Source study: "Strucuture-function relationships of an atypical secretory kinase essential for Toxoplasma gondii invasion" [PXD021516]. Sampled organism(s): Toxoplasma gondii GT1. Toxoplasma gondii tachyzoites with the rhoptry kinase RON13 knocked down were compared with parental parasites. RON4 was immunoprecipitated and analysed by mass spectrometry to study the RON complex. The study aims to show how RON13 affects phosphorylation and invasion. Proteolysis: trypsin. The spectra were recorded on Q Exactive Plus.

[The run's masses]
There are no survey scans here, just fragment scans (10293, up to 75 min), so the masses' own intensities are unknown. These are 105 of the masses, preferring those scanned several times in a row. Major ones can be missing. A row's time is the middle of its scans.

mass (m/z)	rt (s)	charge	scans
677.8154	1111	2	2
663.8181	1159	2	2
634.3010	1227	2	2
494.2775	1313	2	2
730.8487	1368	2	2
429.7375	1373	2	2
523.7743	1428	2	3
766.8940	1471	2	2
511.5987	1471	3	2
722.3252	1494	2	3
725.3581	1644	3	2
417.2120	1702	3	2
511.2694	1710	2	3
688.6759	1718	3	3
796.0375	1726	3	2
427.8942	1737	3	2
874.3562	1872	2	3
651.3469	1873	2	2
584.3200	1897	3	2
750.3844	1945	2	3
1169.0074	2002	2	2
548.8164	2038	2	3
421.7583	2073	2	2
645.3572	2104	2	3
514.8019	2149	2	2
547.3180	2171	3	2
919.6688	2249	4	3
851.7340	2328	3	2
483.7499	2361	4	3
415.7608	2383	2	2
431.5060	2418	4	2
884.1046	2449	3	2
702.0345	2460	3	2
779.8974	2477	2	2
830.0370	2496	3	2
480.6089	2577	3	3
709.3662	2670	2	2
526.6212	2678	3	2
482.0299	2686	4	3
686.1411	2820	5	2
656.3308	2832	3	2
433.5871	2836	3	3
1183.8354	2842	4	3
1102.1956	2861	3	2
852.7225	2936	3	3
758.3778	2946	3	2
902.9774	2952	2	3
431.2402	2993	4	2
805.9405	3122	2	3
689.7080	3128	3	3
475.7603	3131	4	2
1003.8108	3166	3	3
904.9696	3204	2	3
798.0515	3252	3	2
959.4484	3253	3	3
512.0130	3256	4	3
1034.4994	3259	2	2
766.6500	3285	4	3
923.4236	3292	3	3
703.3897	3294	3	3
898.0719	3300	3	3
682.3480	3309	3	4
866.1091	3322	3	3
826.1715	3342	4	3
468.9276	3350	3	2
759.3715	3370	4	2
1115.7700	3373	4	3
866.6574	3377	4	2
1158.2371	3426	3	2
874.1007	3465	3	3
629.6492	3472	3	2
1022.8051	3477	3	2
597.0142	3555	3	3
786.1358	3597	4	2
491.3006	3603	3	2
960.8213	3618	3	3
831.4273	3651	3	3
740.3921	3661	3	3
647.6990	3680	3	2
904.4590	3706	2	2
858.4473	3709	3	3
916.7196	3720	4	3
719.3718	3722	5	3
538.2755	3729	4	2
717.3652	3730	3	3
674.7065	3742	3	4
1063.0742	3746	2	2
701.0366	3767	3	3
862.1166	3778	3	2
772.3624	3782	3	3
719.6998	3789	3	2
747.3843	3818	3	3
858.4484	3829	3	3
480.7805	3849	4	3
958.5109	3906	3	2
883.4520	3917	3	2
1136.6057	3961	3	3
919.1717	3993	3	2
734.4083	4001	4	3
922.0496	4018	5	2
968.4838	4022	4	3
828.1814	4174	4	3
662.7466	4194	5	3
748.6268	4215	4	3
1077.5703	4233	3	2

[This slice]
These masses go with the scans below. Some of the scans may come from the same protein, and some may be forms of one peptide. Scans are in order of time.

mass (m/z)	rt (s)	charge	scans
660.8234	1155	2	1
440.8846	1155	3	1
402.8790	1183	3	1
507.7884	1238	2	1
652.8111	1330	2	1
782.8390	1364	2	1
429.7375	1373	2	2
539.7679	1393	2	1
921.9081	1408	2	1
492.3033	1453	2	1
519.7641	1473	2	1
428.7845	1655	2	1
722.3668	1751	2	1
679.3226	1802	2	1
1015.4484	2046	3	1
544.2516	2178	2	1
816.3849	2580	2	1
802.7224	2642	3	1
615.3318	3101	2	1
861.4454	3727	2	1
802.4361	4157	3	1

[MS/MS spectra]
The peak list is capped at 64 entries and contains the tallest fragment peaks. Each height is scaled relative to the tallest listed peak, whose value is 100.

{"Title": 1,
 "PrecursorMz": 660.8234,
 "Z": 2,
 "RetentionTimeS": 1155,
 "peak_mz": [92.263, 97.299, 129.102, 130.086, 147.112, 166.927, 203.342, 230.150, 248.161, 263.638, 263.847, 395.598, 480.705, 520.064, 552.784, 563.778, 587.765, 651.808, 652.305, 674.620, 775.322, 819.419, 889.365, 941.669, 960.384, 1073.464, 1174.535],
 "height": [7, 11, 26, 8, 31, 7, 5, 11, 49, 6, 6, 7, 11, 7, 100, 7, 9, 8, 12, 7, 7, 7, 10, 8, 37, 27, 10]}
Hits:
* TDSRDEANALTK | 99%
Source protein: Glutamate/leucine/phenylalanine/valine dehydrogenase family protein (TGGT1_249390, S7W941)
Peak labels: 552.784 -> y10++ | 248.161 -> y2 | 147.112 -> y1 | 129.102 -> y1-H2O | 652.305 -> precursor-NH3++ | 230.150 -> y2-H2O | 480.705 -> b9++ | 889.365 -> b8 | 1174.535 -> b11 | 587.765 -> b11++ | 651.808 -> precursor-H2O++ | 130.086 -> y1-NH3 | 775.322 -> b7

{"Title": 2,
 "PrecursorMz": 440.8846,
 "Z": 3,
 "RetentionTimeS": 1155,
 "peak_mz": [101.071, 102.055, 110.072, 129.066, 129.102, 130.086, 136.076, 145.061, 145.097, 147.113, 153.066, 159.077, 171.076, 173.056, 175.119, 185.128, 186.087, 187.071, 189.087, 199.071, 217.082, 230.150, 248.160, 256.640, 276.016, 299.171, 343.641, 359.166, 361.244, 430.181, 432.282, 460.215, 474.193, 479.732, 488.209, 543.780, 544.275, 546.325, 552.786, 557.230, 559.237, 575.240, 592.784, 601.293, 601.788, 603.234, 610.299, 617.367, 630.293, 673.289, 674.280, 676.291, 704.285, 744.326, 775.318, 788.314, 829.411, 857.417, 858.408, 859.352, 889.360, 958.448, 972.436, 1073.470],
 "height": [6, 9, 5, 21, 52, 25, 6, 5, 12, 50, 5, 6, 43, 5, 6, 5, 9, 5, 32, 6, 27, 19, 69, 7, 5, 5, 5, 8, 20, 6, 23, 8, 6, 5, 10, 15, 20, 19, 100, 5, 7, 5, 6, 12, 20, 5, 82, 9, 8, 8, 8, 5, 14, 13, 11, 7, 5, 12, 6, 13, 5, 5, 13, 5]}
Same neutral mass as scan 1, at another charge and at about the same time. Shared peaks include that scan's b7, b8, y1, y2 and y10++.
Hits:
* TDSRDEANALTK | 99%
Source protein: Glutamate/leucine/phenylalanine/valine dehydrogenase family protein (TGGT1_249390, S7W941)
Peak labels: 552.786 -> y10++ | 610.299 -> y11++ | 248.160 -> y2 | 129.102 -> y1-H2O | 147.113 -> y1 | 189.087 -> a2 | 217.082 -> b2 | 130.086 -> y1-NH3 | 432.282 -> y4 | 361.244 -> y3 | 544.275 -> y10-NH3++ | 601.788 -> y11-NH3++ | 546.325 -> y5 | 230.150 -> y2-H2O | 543.780 -> y10-H2O++ | 704.285 -> b6 | 601.293 -> y11-H2O++ | 775.318 -> b7 | 488.209 -> int(SRDE) | 102.055 -> immonium E | 186.087 -> int(AN) | 617.367 -> y6 | 359.166 -> int(DSR) | 460.215 -> b4 | 474.193 -> int(DSRD) | 199.071 -> b2-H2O | 676.291 -> a6 | 575.240 -> b5 | 889.360 -> b8 | 343.641 -> b6-H2O++ | 557.230 -> b5-H2O | 299.171 -> int(NAL) | 185.128 -> int(AL)

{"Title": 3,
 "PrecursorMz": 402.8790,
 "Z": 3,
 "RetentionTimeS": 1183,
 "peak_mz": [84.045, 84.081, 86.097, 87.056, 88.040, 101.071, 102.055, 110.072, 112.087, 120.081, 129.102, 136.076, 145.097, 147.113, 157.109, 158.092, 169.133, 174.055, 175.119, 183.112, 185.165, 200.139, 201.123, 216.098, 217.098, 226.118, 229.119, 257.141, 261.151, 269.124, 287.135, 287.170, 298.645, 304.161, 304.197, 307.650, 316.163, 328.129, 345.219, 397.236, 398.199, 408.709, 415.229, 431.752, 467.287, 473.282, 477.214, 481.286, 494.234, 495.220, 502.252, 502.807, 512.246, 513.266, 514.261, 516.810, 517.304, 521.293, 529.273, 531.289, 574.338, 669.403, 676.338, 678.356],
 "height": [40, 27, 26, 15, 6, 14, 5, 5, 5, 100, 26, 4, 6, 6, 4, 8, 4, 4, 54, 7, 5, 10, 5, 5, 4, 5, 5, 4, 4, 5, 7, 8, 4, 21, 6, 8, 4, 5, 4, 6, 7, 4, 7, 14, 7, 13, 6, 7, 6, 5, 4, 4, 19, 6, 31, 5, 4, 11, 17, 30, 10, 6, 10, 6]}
Hits:
* KASQNFQVER | 99%
Source protein: Glutamate/leucine/phenylalanine/valine dehydrogenase family protein (TGGT1_249390, S7W941)
Peak labels: 120.081 -> immonium F | 175.119 -> y1 | 84.045 -> immonium E-H2O | 514.261 -> y4-NH3 | 531.289 -> y4 | 84.081 -> immonium K-NH3 | 304.161 -> y2 | 512.246 -> b5-NH3 | 529.273 -> b5 | 87.056 -> immonium N | 101.071 -> immonium Q | 676.338 -> b6 | 200.139 -> b2 | 287.170 -> b3 | 158.092 -> y1-NH3 | 398.199 -> b4-NH3 | 183.112 -> b2-NH3 | 415.229 -> b4 | 287.135 -> y2-NH3 | 678.356 -> y5 | 102.055 -> immonium E | 112.087 -> immonium R-NH3 | 229.119 -> int(VE) | 201.123 -> int(VE-CO) | 216.098 -> int(SQ) | 157.109 -> y1-H2O | 257.141 -> y4-H2O++

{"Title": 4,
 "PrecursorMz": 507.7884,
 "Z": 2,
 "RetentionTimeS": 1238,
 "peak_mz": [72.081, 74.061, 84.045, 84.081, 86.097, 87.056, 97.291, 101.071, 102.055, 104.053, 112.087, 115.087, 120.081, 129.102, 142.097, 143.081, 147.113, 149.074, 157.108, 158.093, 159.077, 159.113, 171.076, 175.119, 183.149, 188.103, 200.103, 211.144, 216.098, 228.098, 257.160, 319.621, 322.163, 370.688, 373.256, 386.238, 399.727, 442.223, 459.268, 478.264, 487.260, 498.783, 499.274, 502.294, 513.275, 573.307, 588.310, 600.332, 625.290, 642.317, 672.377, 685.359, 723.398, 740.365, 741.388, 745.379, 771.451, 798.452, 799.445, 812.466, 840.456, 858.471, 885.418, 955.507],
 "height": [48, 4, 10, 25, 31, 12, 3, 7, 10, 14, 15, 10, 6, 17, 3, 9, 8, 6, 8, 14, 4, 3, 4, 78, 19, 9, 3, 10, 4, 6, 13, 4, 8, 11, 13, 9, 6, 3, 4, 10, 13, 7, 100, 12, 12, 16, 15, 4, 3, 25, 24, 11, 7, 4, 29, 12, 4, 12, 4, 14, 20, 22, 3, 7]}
Hits:
* RLNEEVVR | 99%
Source protein: Glutamate/leucine/phenylalanine/valine dehydrogenase family protein (TGGT1_249390, S7W941)
Peak labels: 499.274 -> precursor-NH3++ | 175.119 -> y1 | 72.081 -> immonium V | 86.097 -> immonium L/I | 741.388 -> b6 | 642.317 -> b5 | 858.471 -> y7 | 840.456 -> b7 | 112.087 -> immonium R-NH3 | 812.466 -> a7 | 158.093 -> y1-NH3 | 373.256 -> y3 | 257.160 -> y2-NH3 | 502.294 -> y4 | 745.379 -> y6 | 87.056 -> immonium N | 513.275 -> b4 | 84.045 -> immonium E-H2O | 102.055 -> immonium E | 157.108 -> y1-H2O | 498.783 -> precursor-H2O++ | 625.290 -> b5-NH3
Another precursor seems to contribute: ASSVVNNVAR, charge 2, m/z 508.78; its peaks: 159.077 -> b2 | 459.268 -> y4 | 573.307 -> y5 | 672.377 -> y6 | 771.451 -> y7

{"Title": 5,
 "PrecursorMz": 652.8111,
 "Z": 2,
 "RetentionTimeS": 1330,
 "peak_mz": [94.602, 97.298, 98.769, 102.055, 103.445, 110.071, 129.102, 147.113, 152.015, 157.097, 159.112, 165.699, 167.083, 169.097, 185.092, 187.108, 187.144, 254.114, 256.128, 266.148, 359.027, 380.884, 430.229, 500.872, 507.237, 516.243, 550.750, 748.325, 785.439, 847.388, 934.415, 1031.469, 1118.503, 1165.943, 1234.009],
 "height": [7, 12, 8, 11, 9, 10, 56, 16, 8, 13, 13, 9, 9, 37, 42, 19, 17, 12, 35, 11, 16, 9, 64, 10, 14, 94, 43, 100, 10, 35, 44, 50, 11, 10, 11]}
Hits:
* VSSPSVGTC(cam)PGEK | 99%
Source protein: HEAT repeat-containing protein (TGGT1_215040, S7VZF7)
Peak labels: 748.325 -> y7 | 516.243 -> y10++ | 430.229 -> y4 | 129.102 -> y1-H2O | 1031.469 -> y10 | 934.415 -> y9 | 550.750 -> y11-H2O++ | 185.092 -> int(SP) | 169.097 -> b2-H2O | 847.388 -> y8 | 256.128 -> b3-H2O | 187.108 -> b2 | 147.113 -> y1 | 507.237 -> y10-H2O++ | 157.097 -> int(VG) | 159.112 -> a2 | 102.055 -> immonium E | 1118.503 -> y11

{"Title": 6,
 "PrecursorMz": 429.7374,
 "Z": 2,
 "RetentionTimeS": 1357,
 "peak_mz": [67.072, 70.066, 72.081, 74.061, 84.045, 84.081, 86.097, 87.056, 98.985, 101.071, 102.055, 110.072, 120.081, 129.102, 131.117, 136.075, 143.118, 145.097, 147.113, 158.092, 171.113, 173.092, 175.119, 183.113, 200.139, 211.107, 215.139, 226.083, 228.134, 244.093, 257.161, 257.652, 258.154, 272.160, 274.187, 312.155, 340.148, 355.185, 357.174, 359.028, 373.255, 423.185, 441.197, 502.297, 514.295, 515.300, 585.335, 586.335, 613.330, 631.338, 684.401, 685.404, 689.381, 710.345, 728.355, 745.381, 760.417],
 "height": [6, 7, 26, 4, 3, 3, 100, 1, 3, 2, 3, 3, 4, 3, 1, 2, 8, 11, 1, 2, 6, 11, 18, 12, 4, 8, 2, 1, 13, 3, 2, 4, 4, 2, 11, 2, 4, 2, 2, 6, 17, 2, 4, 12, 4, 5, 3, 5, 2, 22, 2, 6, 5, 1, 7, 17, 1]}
Compared with scan 4, this peptide measures about 156.10 Da lighter. The peaks in common include that scan's y1, y3, y4 and y6. Shifted by that mass: that scan's b4 to 357.174 (b3 here).
Hits:
* LNEEVVR | 99%
Source protein: Glutamate/leucine/phenylalanine/valine dehydrogenase family protein (TGGT1_249390, S7W941)
Peak labels: 86.097 -> immonium L/I | 72.081 -> immonium V | 631.338 -> y5 | 175.119 -> y1 | 373.255 -> y3 | 745.381 -> y6 | 228.134 -> b2 | 502.297 -> y4 | 274.187 -> y2 | 211.107 -> b2-NH3 | 728.355 -> y6-NH3 | 200.139 -> a2 | 340.148 -> b3-NH3 | 102.055 -> immonium E | 84.045 -> immonium E-H2O | 244.093 -> int(NE) | 257.161 -> y2-NH3 | 357.174 -> b3 | 158.092 -> y1-NH3 | 613.330 -> y5-H2O | 87.056 -> immonium N | 226.083 -> int(NE-H2O)

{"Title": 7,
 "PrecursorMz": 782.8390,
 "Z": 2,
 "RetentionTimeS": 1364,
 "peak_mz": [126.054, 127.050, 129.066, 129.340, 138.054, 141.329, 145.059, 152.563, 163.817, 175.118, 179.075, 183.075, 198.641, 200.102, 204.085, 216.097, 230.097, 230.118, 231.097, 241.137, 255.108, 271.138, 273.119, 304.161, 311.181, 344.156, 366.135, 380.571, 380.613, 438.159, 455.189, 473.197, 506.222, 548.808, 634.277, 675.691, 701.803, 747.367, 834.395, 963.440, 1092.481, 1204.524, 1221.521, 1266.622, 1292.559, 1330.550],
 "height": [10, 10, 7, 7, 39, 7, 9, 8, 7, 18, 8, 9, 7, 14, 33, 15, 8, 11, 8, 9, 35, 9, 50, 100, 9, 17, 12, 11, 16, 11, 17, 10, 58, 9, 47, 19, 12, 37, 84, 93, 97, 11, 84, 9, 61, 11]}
Hits:
* GSQAEEESLQSDER | 99%
Source protein: HEAT repeat-containing protein (TGGT1_215040, S7VZF7)
Peak labels: 304.161 -> y2 | 1092.481 -> y9 | 963.440 -> y8 | 1221.521 -> y10 | 834.395 -> y7 | 1292.559 -> y11 | 506.222 -> y4 | 273.119 -> b3 | 634.277 -> y5 | 747.367 -> y6 | 255.108 -> b3-H2O | 175.118 -> y1 | 455.189 -> b5-H2O | 344.156 -> b4 | 216.097 -> int(SQ) | 200.102 -> int(QA) | 701.803 -> y12-H2O++ | 127.050 -> b2-H2O | 473.197 -> b5 | 145.059 -> b2

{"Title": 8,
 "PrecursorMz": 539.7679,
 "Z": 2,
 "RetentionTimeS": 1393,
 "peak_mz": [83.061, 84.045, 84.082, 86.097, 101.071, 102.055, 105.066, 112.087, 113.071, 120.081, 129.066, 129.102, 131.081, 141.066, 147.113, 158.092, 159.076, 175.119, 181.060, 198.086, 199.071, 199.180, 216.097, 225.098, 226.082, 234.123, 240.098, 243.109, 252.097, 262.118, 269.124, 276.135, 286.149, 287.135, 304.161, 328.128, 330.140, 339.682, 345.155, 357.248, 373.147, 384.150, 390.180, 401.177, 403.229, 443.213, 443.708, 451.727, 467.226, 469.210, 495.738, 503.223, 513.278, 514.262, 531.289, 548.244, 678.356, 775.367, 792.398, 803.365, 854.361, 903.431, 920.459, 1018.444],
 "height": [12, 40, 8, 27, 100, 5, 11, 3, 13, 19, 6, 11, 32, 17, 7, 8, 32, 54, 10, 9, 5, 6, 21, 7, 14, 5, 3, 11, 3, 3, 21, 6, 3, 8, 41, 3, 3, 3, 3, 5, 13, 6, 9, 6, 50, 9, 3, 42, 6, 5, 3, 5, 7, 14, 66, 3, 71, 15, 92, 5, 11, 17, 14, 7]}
Compared with scan 3, the neutral mass is about 128.09 Da lighter. Shared peaks include that scan's y1, y2, y4 and y5. Shifted by that mass: scan 3's b3 to 159.076 (b2 here), b4 to 287.135 (b3 here), b5 to 401.177 (b4 here), b6 to 548.244 (b5 here).
Hits:
* ASQNFQVER | 99%
Source protein: Glutamate/leucine/phenylalanine/valine dehydrogenase family protein (TGGT1_249390, S7W941)
Peak labels: 101.071 -> immonium Q | 792.398 -> y6 | 678.356 -> y5 | 531.289 -> y4 | 175.119 -> y1 | 403.229 -> y3 | 451.727 -> y7-H2O++ | 304.161 -> y2 | 84.045 -> immonium E-H2O | 159.076 -> b2 | 131.081 -> a2 | 216.097 -> int(SQ) | 269.124 -> b3-H2O | 120.081 -> immonium F | 903.431 -> y7-NH3 | 141.066 -> b2-H2O | 775.367 -> b7 | 920.459 -> y7 | 514.262 -> y4-NH3 | 243.109 -> int(QN) | 198.086 -> int(SQ-H2O) | 390.180 -> int(QNF) | 158.092 -> y1-NH3 | 287.135 -> b3 | 513.278 -> y4-H2O | 384.150 -> b4-NH3 | 276.135 -> int(FQ) | 401.177 -> b4 | 102.055 -> immonium E | 234.123 -> int(NF-CO) | 112.087 -> immonium R-NH3 | 286.149 -> y2-H2O | 548.244 -> b5 | 495.738 -> y8-NH3++ | 262.118 -> int(NF) | 330.140 -> int(SQN) | 339.682 -> y5++

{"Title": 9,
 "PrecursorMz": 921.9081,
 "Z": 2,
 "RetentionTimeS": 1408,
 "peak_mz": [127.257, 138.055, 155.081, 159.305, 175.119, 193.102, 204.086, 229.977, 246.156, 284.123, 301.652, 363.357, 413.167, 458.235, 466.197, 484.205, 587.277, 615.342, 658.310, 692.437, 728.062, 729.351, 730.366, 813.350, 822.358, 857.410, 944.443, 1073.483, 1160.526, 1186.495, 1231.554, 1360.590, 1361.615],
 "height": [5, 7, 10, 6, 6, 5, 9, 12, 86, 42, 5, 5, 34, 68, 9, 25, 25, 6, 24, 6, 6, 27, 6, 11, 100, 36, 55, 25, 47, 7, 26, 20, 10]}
Hits:
* AGAPGEEASESGAAAEPDAR | 99%
Source protein: HEAT repeat-containing protein (TGGT1_215040, S7VZF7)
Peak labels: 822.358 -> y17++ | 246.156 -> y2 | 458.235 -> y4 | 944.443 -> y10 | 1160.526 -> y12 | 284.123 -> int(PGE) | 857.410 -> y9 | 413.167 -> int(PGEE) | 729.351 -> y7 | 1231.554 -> y13 | 1073.483 -> y11 | 484.205 -> int(PGEEA) | 587.277 -> y5 | 658.310 -> y6 | 1360.590 -> y14 | 813.350 -> y17-H2O++ | 155.081 -> int(PG) | 175.119 -> y1

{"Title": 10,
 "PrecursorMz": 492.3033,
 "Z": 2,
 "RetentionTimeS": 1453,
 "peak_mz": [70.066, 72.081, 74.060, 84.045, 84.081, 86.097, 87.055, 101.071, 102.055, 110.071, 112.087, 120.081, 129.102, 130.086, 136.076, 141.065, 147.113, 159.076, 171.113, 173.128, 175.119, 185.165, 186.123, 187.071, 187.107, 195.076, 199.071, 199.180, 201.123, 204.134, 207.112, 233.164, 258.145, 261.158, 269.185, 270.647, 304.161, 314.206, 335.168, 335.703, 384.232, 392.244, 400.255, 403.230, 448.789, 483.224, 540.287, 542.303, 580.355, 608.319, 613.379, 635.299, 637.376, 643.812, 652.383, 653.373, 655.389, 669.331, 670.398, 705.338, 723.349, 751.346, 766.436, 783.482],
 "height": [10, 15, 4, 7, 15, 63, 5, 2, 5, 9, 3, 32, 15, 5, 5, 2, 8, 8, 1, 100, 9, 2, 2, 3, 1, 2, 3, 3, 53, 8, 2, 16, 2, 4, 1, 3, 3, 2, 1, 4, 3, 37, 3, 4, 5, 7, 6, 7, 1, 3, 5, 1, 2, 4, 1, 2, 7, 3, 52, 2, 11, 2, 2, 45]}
Hits:
* SLLGGRPVGK | 99%
Source protein: Glutamate/leucine/phenylalanine/valine dehydrogenase family protein (TGGT1_249390, S7W941)
Peak labels: 173.128 -> a2 | 86.097 -> immonium L/I | 201.123 -> b2 | 670.398 -> y7 | 783.482 -> y8 | 392.244 -> y8++ | 72.081 -> immonium V | 129.102 -> y1-H2O | 84.081 -> immonium K-NH3 | 70.066 -> immonium P | 204.134 -> y2 | 147.113 -> y1 | 130.086 -> y1-NH3 | 613.379 -> y6 | 448.789 -> y9++ | 335.703 -> y7++ | 400.255 -> y4 | 112.087 -> immonium R-NH3 | 384.232 -> int(LGGR) | 653.373 -> y7-NH3 | 314.206 -> b3 | 186.123 -> y2-H2O | 187.107 -> y2-NH3 | 171.113 -> int(LG)

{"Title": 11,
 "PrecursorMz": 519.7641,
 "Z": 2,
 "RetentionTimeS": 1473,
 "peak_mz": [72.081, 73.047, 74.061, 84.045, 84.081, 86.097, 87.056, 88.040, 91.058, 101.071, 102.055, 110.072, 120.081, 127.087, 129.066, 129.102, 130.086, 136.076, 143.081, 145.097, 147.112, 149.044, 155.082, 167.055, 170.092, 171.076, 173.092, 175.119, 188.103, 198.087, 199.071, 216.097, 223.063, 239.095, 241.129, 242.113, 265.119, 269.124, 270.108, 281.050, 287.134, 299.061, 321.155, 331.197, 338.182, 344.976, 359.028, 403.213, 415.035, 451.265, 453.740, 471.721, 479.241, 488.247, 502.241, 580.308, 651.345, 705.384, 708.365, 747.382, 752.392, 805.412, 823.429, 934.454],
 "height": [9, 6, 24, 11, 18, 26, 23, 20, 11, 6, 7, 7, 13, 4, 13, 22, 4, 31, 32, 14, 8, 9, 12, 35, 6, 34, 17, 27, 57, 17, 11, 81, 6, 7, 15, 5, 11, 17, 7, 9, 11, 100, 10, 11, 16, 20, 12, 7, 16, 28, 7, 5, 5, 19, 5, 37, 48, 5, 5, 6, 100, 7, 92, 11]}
Hits:
* NTATAEIYR | 99%
Source protein: Glutamate/leucine/phenylalanine/valine dehydrogenase family protein (TGGT1_249390, S7W941)
Peak labels: 752.392 -> y6 | 823.429 -> y7 | 216.097 -> b2 | 188.103 -> a2 | 651.345 -> y5 | 580.308 -> y4 | 136.076 -> immonium Y | 451.265 -> y3 | 175.119 -> y1 | 86.097 -> immonium L/I | 74.061 -> immonium T | 87.056 -> a1 | 198.087 -> b2-H2O | 173.092 -> int(TA) | 269.124 -> b3-H2O | 338.182 -> y2 | 145.097 -> int(TA-CO) | 155.082 -> int(TA-H2O) | 287.134 -> b3 | 199.071 -> b2-NH3 | 84.045 -> immonium E-H2O | 321.155 -> y2-NH3 | 453.740 -> y8-H2O++ | 403.213 -> y7-H2O++ | 270.108 -> b3-NH3 | 805.412 -> y7-H2O | 102.055 -> immonium E

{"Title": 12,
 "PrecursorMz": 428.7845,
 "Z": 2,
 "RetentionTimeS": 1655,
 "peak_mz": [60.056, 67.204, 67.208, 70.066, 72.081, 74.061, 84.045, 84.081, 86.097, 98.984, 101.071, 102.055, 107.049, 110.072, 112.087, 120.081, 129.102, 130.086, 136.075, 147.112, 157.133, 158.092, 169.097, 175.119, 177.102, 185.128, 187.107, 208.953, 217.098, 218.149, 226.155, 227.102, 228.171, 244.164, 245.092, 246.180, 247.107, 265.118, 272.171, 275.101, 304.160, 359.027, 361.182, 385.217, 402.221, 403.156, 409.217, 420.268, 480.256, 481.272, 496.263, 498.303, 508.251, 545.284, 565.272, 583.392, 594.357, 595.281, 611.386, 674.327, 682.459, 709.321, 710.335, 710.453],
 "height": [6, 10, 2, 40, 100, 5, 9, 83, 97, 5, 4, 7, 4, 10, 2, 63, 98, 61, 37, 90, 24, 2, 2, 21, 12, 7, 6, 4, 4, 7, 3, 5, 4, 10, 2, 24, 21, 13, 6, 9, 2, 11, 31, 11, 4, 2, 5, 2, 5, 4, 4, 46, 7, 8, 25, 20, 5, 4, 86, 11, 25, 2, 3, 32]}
Hits:
* RVELLVK | 90%
Source protein: Glutamate/leucine/phenylalanine/valine dehydrogenase family protein (TGGT1_249390, S7W941)
Peak labels: 72.081 -> immonium V | 129.102 -> y1-H2O | 86.097 -> immonium L/I | 147.112 -> y1 | 611.386 -> b5 | 84.081 -> immonium K-NH3 | 130.086 -> y1-NH3 | 498.303 -> b4 | 710.453 -> b6 | 682.459 -> a6 | 246.180 -> y2 | 583.392 -> a5 | 385.217 -> b3 | 84.045 -> immonium E-H2O | 102.055 -> immonium E | 594.357 -> b5-NH3 | 228.171 -> y2-H2O | 481.272 -> b4-NH3 | 420.268 -> precursor-NH3++ | 112.087 -> immonium R-NH3

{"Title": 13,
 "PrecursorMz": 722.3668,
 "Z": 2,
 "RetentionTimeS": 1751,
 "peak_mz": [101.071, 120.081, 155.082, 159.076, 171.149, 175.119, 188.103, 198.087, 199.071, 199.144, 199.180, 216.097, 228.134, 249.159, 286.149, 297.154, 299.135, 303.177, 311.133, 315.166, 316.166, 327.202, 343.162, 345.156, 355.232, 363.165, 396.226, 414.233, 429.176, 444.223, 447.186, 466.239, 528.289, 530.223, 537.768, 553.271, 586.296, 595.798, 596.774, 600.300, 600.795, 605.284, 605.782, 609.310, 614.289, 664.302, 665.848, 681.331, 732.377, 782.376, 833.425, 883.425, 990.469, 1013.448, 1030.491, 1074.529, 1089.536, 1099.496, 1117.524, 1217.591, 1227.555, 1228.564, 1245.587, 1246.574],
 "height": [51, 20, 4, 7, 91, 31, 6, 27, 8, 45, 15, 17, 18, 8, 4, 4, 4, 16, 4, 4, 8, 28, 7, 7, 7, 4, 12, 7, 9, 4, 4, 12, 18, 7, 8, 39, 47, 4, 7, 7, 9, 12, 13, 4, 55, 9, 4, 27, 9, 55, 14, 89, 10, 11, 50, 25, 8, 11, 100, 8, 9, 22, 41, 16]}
Hits:
* VVQSFTTQSYQR | 99%
Source protein: Glutamate/leucine/phenylalanine/valine dehydrogenase family protein (TGGT1_249390, S7W941)
Peak labels: 1117.524 -> y9 | 171.149 -> a2 | 883.425 -> y7 | 614.289 -> y10-H2O++ | 782.376 -> y6 | 101.071 -> immonium Q | 1030.491 -> y8 | 199.144 -> b2 | 1245.587 -> y10 | 553.271 -> y4 | 175.119 -> y1 | 327.202 -> b3 | 681.331 -> y5 | 198.087 -> int(QS-H2O) | 1228.564 -> y10-NH3 | 120.081 -> immonium F | 228.134 -> int(VQ) | 216.097 -> int(QS) | 303.177 -> y2 | 396.226 -> b4-H2O | 466.239 -> y3 | 664.302 -> y5-NH3 | 414.233 -> b4 | 345.156 -> int(QSF-H2O) | 188.103 -> int(QS-CO) | 315.166 -> int(VQS) | 363.165 -> int(QSF) | 297.154 -> int(VQS-H2O) | 286.149 -> y2-NH3

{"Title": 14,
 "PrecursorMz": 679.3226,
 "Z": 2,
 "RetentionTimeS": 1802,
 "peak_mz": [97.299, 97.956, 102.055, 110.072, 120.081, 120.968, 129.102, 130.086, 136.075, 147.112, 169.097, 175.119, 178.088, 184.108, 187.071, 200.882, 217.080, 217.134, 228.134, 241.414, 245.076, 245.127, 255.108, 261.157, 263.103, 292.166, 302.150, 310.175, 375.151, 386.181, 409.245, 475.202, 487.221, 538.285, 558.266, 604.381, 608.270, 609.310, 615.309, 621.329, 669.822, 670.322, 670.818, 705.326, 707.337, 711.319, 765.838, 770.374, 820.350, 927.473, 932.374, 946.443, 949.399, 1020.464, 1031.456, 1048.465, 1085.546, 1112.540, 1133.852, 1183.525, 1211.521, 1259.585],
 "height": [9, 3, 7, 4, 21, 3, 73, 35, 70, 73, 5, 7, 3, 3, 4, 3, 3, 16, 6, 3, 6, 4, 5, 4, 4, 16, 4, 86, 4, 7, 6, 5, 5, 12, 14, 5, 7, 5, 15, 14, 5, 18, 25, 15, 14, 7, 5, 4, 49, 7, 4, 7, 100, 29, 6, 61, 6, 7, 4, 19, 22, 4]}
Hits:
* NRDTAFDEVYK | 98%
Source protein: Glutamate/leucine/phenylalanine/valine dehydrogenase family protein (TGGT1_249390, S7W941)
Peak labels: 949.399 -> b8 | 310.175 -> y2 | 147.112 -> y1 | 129.102 -> y1-H2O | 136.075 -> immonium Y | 1048.465 -> b9 | 820.350 -> b7 | 130.086 -> y1-NH3 | 1020.464 -> a9 | 670.818 -> precursor-NH3++ | 1211.521 -> b10 | 120.081 -> immonium F | 670.322 -> precursor-H2O++ | 292.166 -> y2-H2O | 705.326 -> b6 | 558.266 -> b5 | 538.285 -> y4 | 102.055 -> immonium E | 386.181 -> b3 | 409.245 -> y3 | 1031.456 -> b9-NH3 | 245.076 -> int(DE) | 475.202 -> b8++ | 487.221 -> b4 | 932.374 -> b8-NH3 | 263.103 -> int(FD) | 217.080 -> int(DT)

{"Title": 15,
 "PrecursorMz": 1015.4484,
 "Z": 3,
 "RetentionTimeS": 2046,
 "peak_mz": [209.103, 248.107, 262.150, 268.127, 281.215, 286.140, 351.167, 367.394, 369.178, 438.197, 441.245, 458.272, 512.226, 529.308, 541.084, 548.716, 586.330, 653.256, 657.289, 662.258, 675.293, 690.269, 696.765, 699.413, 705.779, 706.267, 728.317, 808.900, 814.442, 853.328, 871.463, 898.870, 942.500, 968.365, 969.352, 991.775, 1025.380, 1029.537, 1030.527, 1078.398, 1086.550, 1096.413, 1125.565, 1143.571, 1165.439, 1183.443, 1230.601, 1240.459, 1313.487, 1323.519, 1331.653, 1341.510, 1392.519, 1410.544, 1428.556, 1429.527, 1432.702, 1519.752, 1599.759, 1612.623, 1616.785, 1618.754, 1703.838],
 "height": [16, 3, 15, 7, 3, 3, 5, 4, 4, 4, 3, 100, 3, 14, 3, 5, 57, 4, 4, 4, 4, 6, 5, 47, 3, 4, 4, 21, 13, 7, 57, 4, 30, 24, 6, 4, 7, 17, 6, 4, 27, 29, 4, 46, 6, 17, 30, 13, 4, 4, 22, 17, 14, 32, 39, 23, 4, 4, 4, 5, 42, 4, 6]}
Hits:
* HASFSC(cam)YDGASGTSPSTTSGGSAGDLGAPVSR | 99%
Source protein: Glutamate/leucine/phenylalanine/valine dehydrogenase family protein (TGGT1_249390, S7W941)
Peak labels: 458.272 -> y4 | 871.463 -> y9 | 586.330 -> y6 | 699.413 -> y7 | 1143.571 -> y13 | 1616.785 -> y18 | 1428.556 -> b14 | 1410.544 -> b14-H2O | 1230.601 -> y14 | 942.500 -> y10 | 1096.413 -> b10 | 1086.550 -> y12 | 968.365 -> b8 | 1331.653 -> y15 | 808.900 -> y18++ | 1183.443 -> b11 | 1341.510 -> b13 | 1029.537 -> y11 | 209.103 -> b2 | 262.150 -> y2 | 529.308 -> y5 | 814.442 -> y8 | 1240.459 -> b12 | 1025.380 -> b9 | 853.328 -> b7 | 268.127 -> int(TSP-H2O) | 1165.439 -> b11-H2O | 690.269 -> b6 | 1703.838 -> y19 | 1612.623 -> b16 | 548.716 -> b10++ | 1078.398 -> b10-H2O | 898.870 -> b18-H2O++ | 1519.752 -> y17 | 1323.519 -> b13-H2O | 1432.702 -> y16 | 1125.565 -> y13-H2O | 1599.759 -> y18-NH3 | 662.258 -> b13-H2O++ | 705.779 -> b14-H2O++ | 286.140 -> int(TSP) | 512.226 -> b5-H2O | 441.245 -> y4-NH3

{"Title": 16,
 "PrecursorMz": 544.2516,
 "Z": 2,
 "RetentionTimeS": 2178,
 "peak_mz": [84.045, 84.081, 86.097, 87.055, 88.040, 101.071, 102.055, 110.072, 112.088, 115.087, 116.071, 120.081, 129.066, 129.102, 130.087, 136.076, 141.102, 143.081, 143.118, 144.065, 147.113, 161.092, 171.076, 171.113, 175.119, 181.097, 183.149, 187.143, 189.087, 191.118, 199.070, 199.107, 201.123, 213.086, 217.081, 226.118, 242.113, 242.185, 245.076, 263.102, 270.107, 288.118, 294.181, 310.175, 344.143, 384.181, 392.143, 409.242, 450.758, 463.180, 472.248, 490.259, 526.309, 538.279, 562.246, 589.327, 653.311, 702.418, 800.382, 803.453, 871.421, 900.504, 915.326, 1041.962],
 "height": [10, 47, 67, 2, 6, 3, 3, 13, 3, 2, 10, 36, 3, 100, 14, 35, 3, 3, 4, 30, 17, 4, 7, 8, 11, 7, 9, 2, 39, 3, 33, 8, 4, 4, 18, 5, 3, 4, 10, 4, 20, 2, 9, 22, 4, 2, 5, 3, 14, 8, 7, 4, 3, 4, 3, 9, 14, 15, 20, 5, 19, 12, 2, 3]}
Against scan 14, this peptide measures about 270.14 Da lighter. Shared peaks include scan 14's y1, y2, y3 and y4. Shifted by that mass: scan 14's b4 to 217.081 (b2 here), b5 to 288.118 (b3 here).
Hits:
* DTAFDEVYK | 99%
Source protein: Glutamate/leucine/phenylalanine/valine dehydrogenase family protein (TGGT1_249390, S7W941)
Peak labels: 129.102 -> y1-H2O | 84.081 -> immonium K-NH3 | 189.087 -> a2 | 120.081 -> immonium F | 136.076 -> immonium Y | 199.070 -> b2-H2O | 310.175 -> y2 | 800.382 -> y6 | 270.107 -> b3-H2O | 871.421 -> y7 | 217.081 -> b2 | 147.113 -> y1 | 130.087 -> y1-NH3 | 653.311 -> y5 | 84.045 -> immonium E-H2O | 463.180 -> int(AFDE) | 88.040 -> a1 | 392.143 -> int(FDE) | 538.279 -> y4 | 344.143 -> int(DEV) | 102.055 -> immonium E | 409.242 -> y3 | 288.118 -> b3

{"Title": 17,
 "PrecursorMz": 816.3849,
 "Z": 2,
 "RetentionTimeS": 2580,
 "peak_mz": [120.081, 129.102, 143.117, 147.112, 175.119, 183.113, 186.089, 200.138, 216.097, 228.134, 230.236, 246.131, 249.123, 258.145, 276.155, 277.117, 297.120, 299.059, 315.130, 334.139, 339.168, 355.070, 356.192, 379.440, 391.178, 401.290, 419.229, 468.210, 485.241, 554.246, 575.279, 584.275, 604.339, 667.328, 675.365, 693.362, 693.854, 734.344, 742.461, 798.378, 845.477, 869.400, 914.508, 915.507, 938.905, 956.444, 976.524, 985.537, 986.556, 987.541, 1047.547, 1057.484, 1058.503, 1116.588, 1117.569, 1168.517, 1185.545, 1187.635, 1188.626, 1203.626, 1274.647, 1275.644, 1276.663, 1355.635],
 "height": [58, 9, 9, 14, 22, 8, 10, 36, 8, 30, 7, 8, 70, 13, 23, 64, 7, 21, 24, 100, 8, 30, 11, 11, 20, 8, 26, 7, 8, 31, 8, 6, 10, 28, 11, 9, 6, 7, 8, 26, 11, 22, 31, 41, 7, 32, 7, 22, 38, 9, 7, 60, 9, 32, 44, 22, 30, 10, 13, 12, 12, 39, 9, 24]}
Hits:
* FEGLQTSAMLYDEK | 99%
Source protein: Glutamate/leucine/phenylalanine/valine dehydrogenase family protein (TGGT1_249390, S7W941)
Peak labels: 334.139 -> b3 | 249.123 -> a2 | 277.117 -> b2 | 1057.484 -> y9 | 120.081 -> immonium F | 956.444 -> y8 | 554.246 -> y4 | 1185.545 -> y10 | 667.328 -> y5 | 798.378 -> y6 | 1355.635 -> y12 | 276.155 -> y2 | 1168.517 -> y10-NH3 | 869.400 -> y7 | 391.178 -> y3 | 147.112 -> y1 | 258.145 -> y2-H2O | 129.102 -> y1-H2O | 575.279 -> b5 | 734.344 -> y13-NH3++ | 584.275 -> y10-H2O++

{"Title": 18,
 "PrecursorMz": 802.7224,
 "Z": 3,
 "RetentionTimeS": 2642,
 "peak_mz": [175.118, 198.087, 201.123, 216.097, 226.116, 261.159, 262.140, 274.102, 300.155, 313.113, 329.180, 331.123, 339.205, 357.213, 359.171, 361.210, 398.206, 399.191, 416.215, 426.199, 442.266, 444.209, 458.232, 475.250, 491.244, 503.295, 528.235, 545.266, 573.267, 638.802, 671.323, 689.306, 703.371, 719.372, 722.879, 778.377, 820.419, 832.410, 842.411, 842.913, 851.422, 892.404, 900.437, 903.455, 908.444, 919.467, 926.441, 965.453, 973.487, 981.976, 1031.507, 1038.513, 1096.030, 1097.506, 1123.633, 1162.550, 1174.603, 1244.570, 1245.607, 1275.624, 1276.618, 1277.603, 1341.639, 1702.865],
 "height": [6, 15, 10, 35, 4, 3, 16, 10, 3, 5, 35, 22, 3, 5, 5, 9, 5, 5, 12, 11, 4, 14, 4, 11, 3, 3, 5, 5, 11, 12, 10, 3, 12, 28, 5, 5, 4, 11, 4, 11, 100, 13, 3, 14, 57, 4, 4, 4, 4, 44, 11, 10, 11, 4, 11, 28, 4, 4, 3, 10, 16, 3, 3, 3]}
Hits:
* GSADLFNPC(cam)GGRPASVTPFNVDK | 99%
Source protein: Glutamate/leucine/phenylalanine/valine dehydrogenase family protein (TGGT1_249390, S7W941)
Peak labels: 851.422 -> y16++ | 908.444 -> y17++ | 981.976 -> y18++ | 216.097 -> b3 | 719.372 -> y6 | 331.123 -> b4 | 262.140 -> y2 | 198.087 -> b3-H2O | 444.209 -> b5 | 416.215 -> a5 | 842.913 -> y16-NH3++ | 475.250 -> y4 | 573.267 -> b6-H2O | 1096.030 -> y20++ | 426.199 -> b5-H2O | 274.102 -> int(SAD) | 201.123 -> int(VT) | 1038.513 -> y19++ | 361.210 -> y3 | 359.171 -> int(FNP) | 722.879 -> y14++ | 313.113 -> b4-H2O | 528.235 -> int(PC(cam)GGR) | 1174.603 -> y11 | 820.419 -> y7 | 842.411 -> y16-H2O++ | 261.159 -> int(LF) | 300.155 -> int(ADL)

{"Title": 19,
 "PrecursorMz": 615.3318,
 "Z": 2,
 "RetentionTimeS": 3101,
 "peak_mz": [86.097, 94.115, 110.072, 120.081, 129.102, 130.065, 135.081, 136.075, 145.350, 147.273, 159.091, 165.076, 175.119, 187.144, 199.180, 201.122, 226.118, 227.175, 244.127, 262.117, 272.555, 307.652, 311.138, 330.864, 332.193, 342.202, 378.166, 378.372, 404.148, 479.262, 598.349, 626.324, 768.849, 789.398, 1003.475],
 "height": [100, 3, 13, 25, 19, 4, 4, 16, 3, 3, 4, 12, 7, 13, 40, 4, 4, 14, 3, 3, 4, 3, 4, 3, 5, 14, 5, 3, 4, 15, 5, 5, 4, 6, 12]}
Hits:
* LLDVYFFANK | 99%
Source protein: Glutamate/leucine/phenylalanine/valine dehydrogenase family protein (TGGT1_249390, S7W941)
Peak labels: 86.097 -> immonium L/I | 199.180 -> a2 | 120.081 -> immonium F | 129.102 -> y1-H2O | 136.075 -> immonium Y | 479.262 -> y4 | 342.202 -> b3 | 227.175 -> b2 | 1003.475 -> y8 | 789.398 -> y6 | 332.193 -> y3 | 378.166 -> int(DVY) | 626.324 -> y5 | 311.138 -> int(YF) | 244.127 -> y2-NH3

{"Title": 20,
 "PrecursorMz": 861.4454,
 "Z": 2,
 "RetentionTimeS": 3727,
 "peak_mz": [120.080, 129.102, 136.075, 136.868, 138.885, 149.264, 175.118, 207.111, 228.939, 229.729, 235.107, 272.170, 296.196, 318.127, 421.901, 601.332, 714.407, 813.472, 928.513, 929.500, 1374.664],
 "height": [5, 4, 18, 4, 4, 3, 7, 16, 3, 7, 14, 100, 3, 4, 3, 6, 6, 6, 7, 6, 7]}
Hits:
* AYIDSMLDVLLTDPR | 99%
Source protein: Glutamate/leucine/phenylalanine/valine dehydrogenase family protein (TGGT1_249390, S7W941)
Peak labels: 272.170 -> y2 | 136.075 -> immonium Y | 207.111 -> a2 | 235.107 -> b2 | 175.118 -> y1 | 928.513 -> y8 | 813.472 -> y7 | 601.332 -> y5 | 714.407 -> y6

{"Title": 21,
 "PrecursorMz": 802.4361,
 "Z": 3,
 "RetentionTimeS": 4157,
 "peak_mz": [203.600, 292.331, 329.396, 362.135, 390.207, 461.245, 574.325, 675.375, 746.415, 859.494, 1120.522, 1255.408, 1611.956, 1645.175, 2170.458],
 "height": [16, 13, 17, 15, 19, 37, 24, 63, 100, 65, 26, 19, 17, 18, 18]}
Hits:
* TPSSFSSLSPELLTVLATLAQSR | 90%
Source protein: HEAT repeat-containing protein (TGGT1_215040, S7VZF7)
Peak labels: 746.415 -> y7 | 859.494 -> y8 | 675.375 -> y6 | 461.245 -> y4 | 1120.522 -> b11 | 574.325 -> y5 | 390.207 -> y3

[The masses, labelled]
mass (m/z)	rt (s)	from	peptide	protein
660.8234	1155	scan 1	TDSRDEANALTK	Glutamate/leucine/phenylalanine/valine dehydrogenase family protein (S7W941)
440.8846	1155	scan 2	TDSRDEANALTK	Glutamate/leucine/phenylalanine/valine dehydrogenase family protein (S7W941)
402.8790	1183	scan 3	KASQNFQVER	Glutamate/leucine/phenylalanine/valine dehydrogenase family protein (S7W941)
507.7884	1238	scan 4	RLNEEVVR	Glutamate/leucine/phenylalanine/valine dehydrogenase family protein (S7W941)
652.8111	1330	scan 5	VSSPSVGTC(cam)PGEK	HEAT repeat-containing protein (S7VZF7)
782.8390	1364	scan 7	GSQAEEESLQSDER	HEAT repeat-containing protein (S7VZF7)
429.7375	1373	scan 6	LNEEVVR	Glutamate/leucine/phenylalanine/valine dehydrogenase family protein (S7W941)
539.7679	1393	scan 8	ASQNFQVER	Glutamate/leucine/phenylalanine/valine dehydrogenase family protein (S7W941)
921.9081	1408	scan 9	AGAPGEEASESGAAAEPDAR	HEAT repeat-containing protein (S7VZF7)
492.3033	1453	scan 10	SLLGGRPVGK	Glutamate/leucine/phenylalanine/valine dehydrogenase family protein (S7W941)
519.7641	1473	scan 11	NTATAEIYR	Glutamate/leucine/phenylalanine/valine dehydrogenase family protein (S7W941)
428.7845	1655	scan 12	RVELLVK	Glutamate/leucine/phenylalanine/valine dehydrogenase family protein (S7W941)
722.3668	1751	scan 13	VVQSFTTQSYQR	Glutamate/leucine/phenylalanine/valine dehydrogenase family protein (S7W941)
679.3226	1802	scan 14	NRDTAFDEVYK	Glutamate/leucine/phenylalanine/valine dehydrogenase family protein (S7W941)
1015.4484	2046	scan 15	HASFSC(cam)YDGASGTSPSTTSGGSAGDLGAPVSR	Glutamate/leucine/phenylalanine/valine dehydrogenase family protein (S7W941)
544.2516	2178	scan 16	DTAFDEVYK	Glutamate/leucine/phenylalanine/valine dehydrogenase family protein (S7W941)
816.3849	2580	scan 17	FEGLQTSAMLYDEK	Glutamate/leucine/phenylalanine/valine dehydrogenase family protein (S7W941)
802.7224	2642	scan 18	GSADLFNPC(cam)GGRPASVTPFNVDK	Glutamate/leucine/phenylalanine/valine dehydrogenase family protein (S7W941)
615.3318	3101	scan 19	LLDVYFFANK	Glutamate/leucine/phenylalanine/valine dehydrogenase family protein (S7W941)
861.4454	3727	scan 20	AYIDSMLDVLLTDPR	Glutamate/leucine/phenylalanine/valine dehydrogenase family protein (S7W941)
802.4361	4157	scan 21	TPSSFSSLSPELLTVLATLAQSR	HEAT repeat-containing protein (S7VZF7)

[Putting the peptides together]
- Scans 1, 2, 3, 4, 6, 8, 10, 11, 12, 13, 14, 15, 16, 17, 18, 19 and 20: 16 peptides of Glutamate/leucine/phenylalanine/valine dehydrogenase family protein (TGGT1_249390, S7W941). These scans cover residues 124-165, 283-292, 359-368, 370-386, 472-478, 692-714, 740-751, 756-770, 907-920 and 960-982 of its 1206 residues.
- Scans 5, 7, 9 and 21: 4 peptides of HEAT repeat-containing protein (TGGT1_215040, S7VZF7). These scans cover residues 584-596, 1041-1063, 1194-1213 and 1598-1611 of its 1697 residues.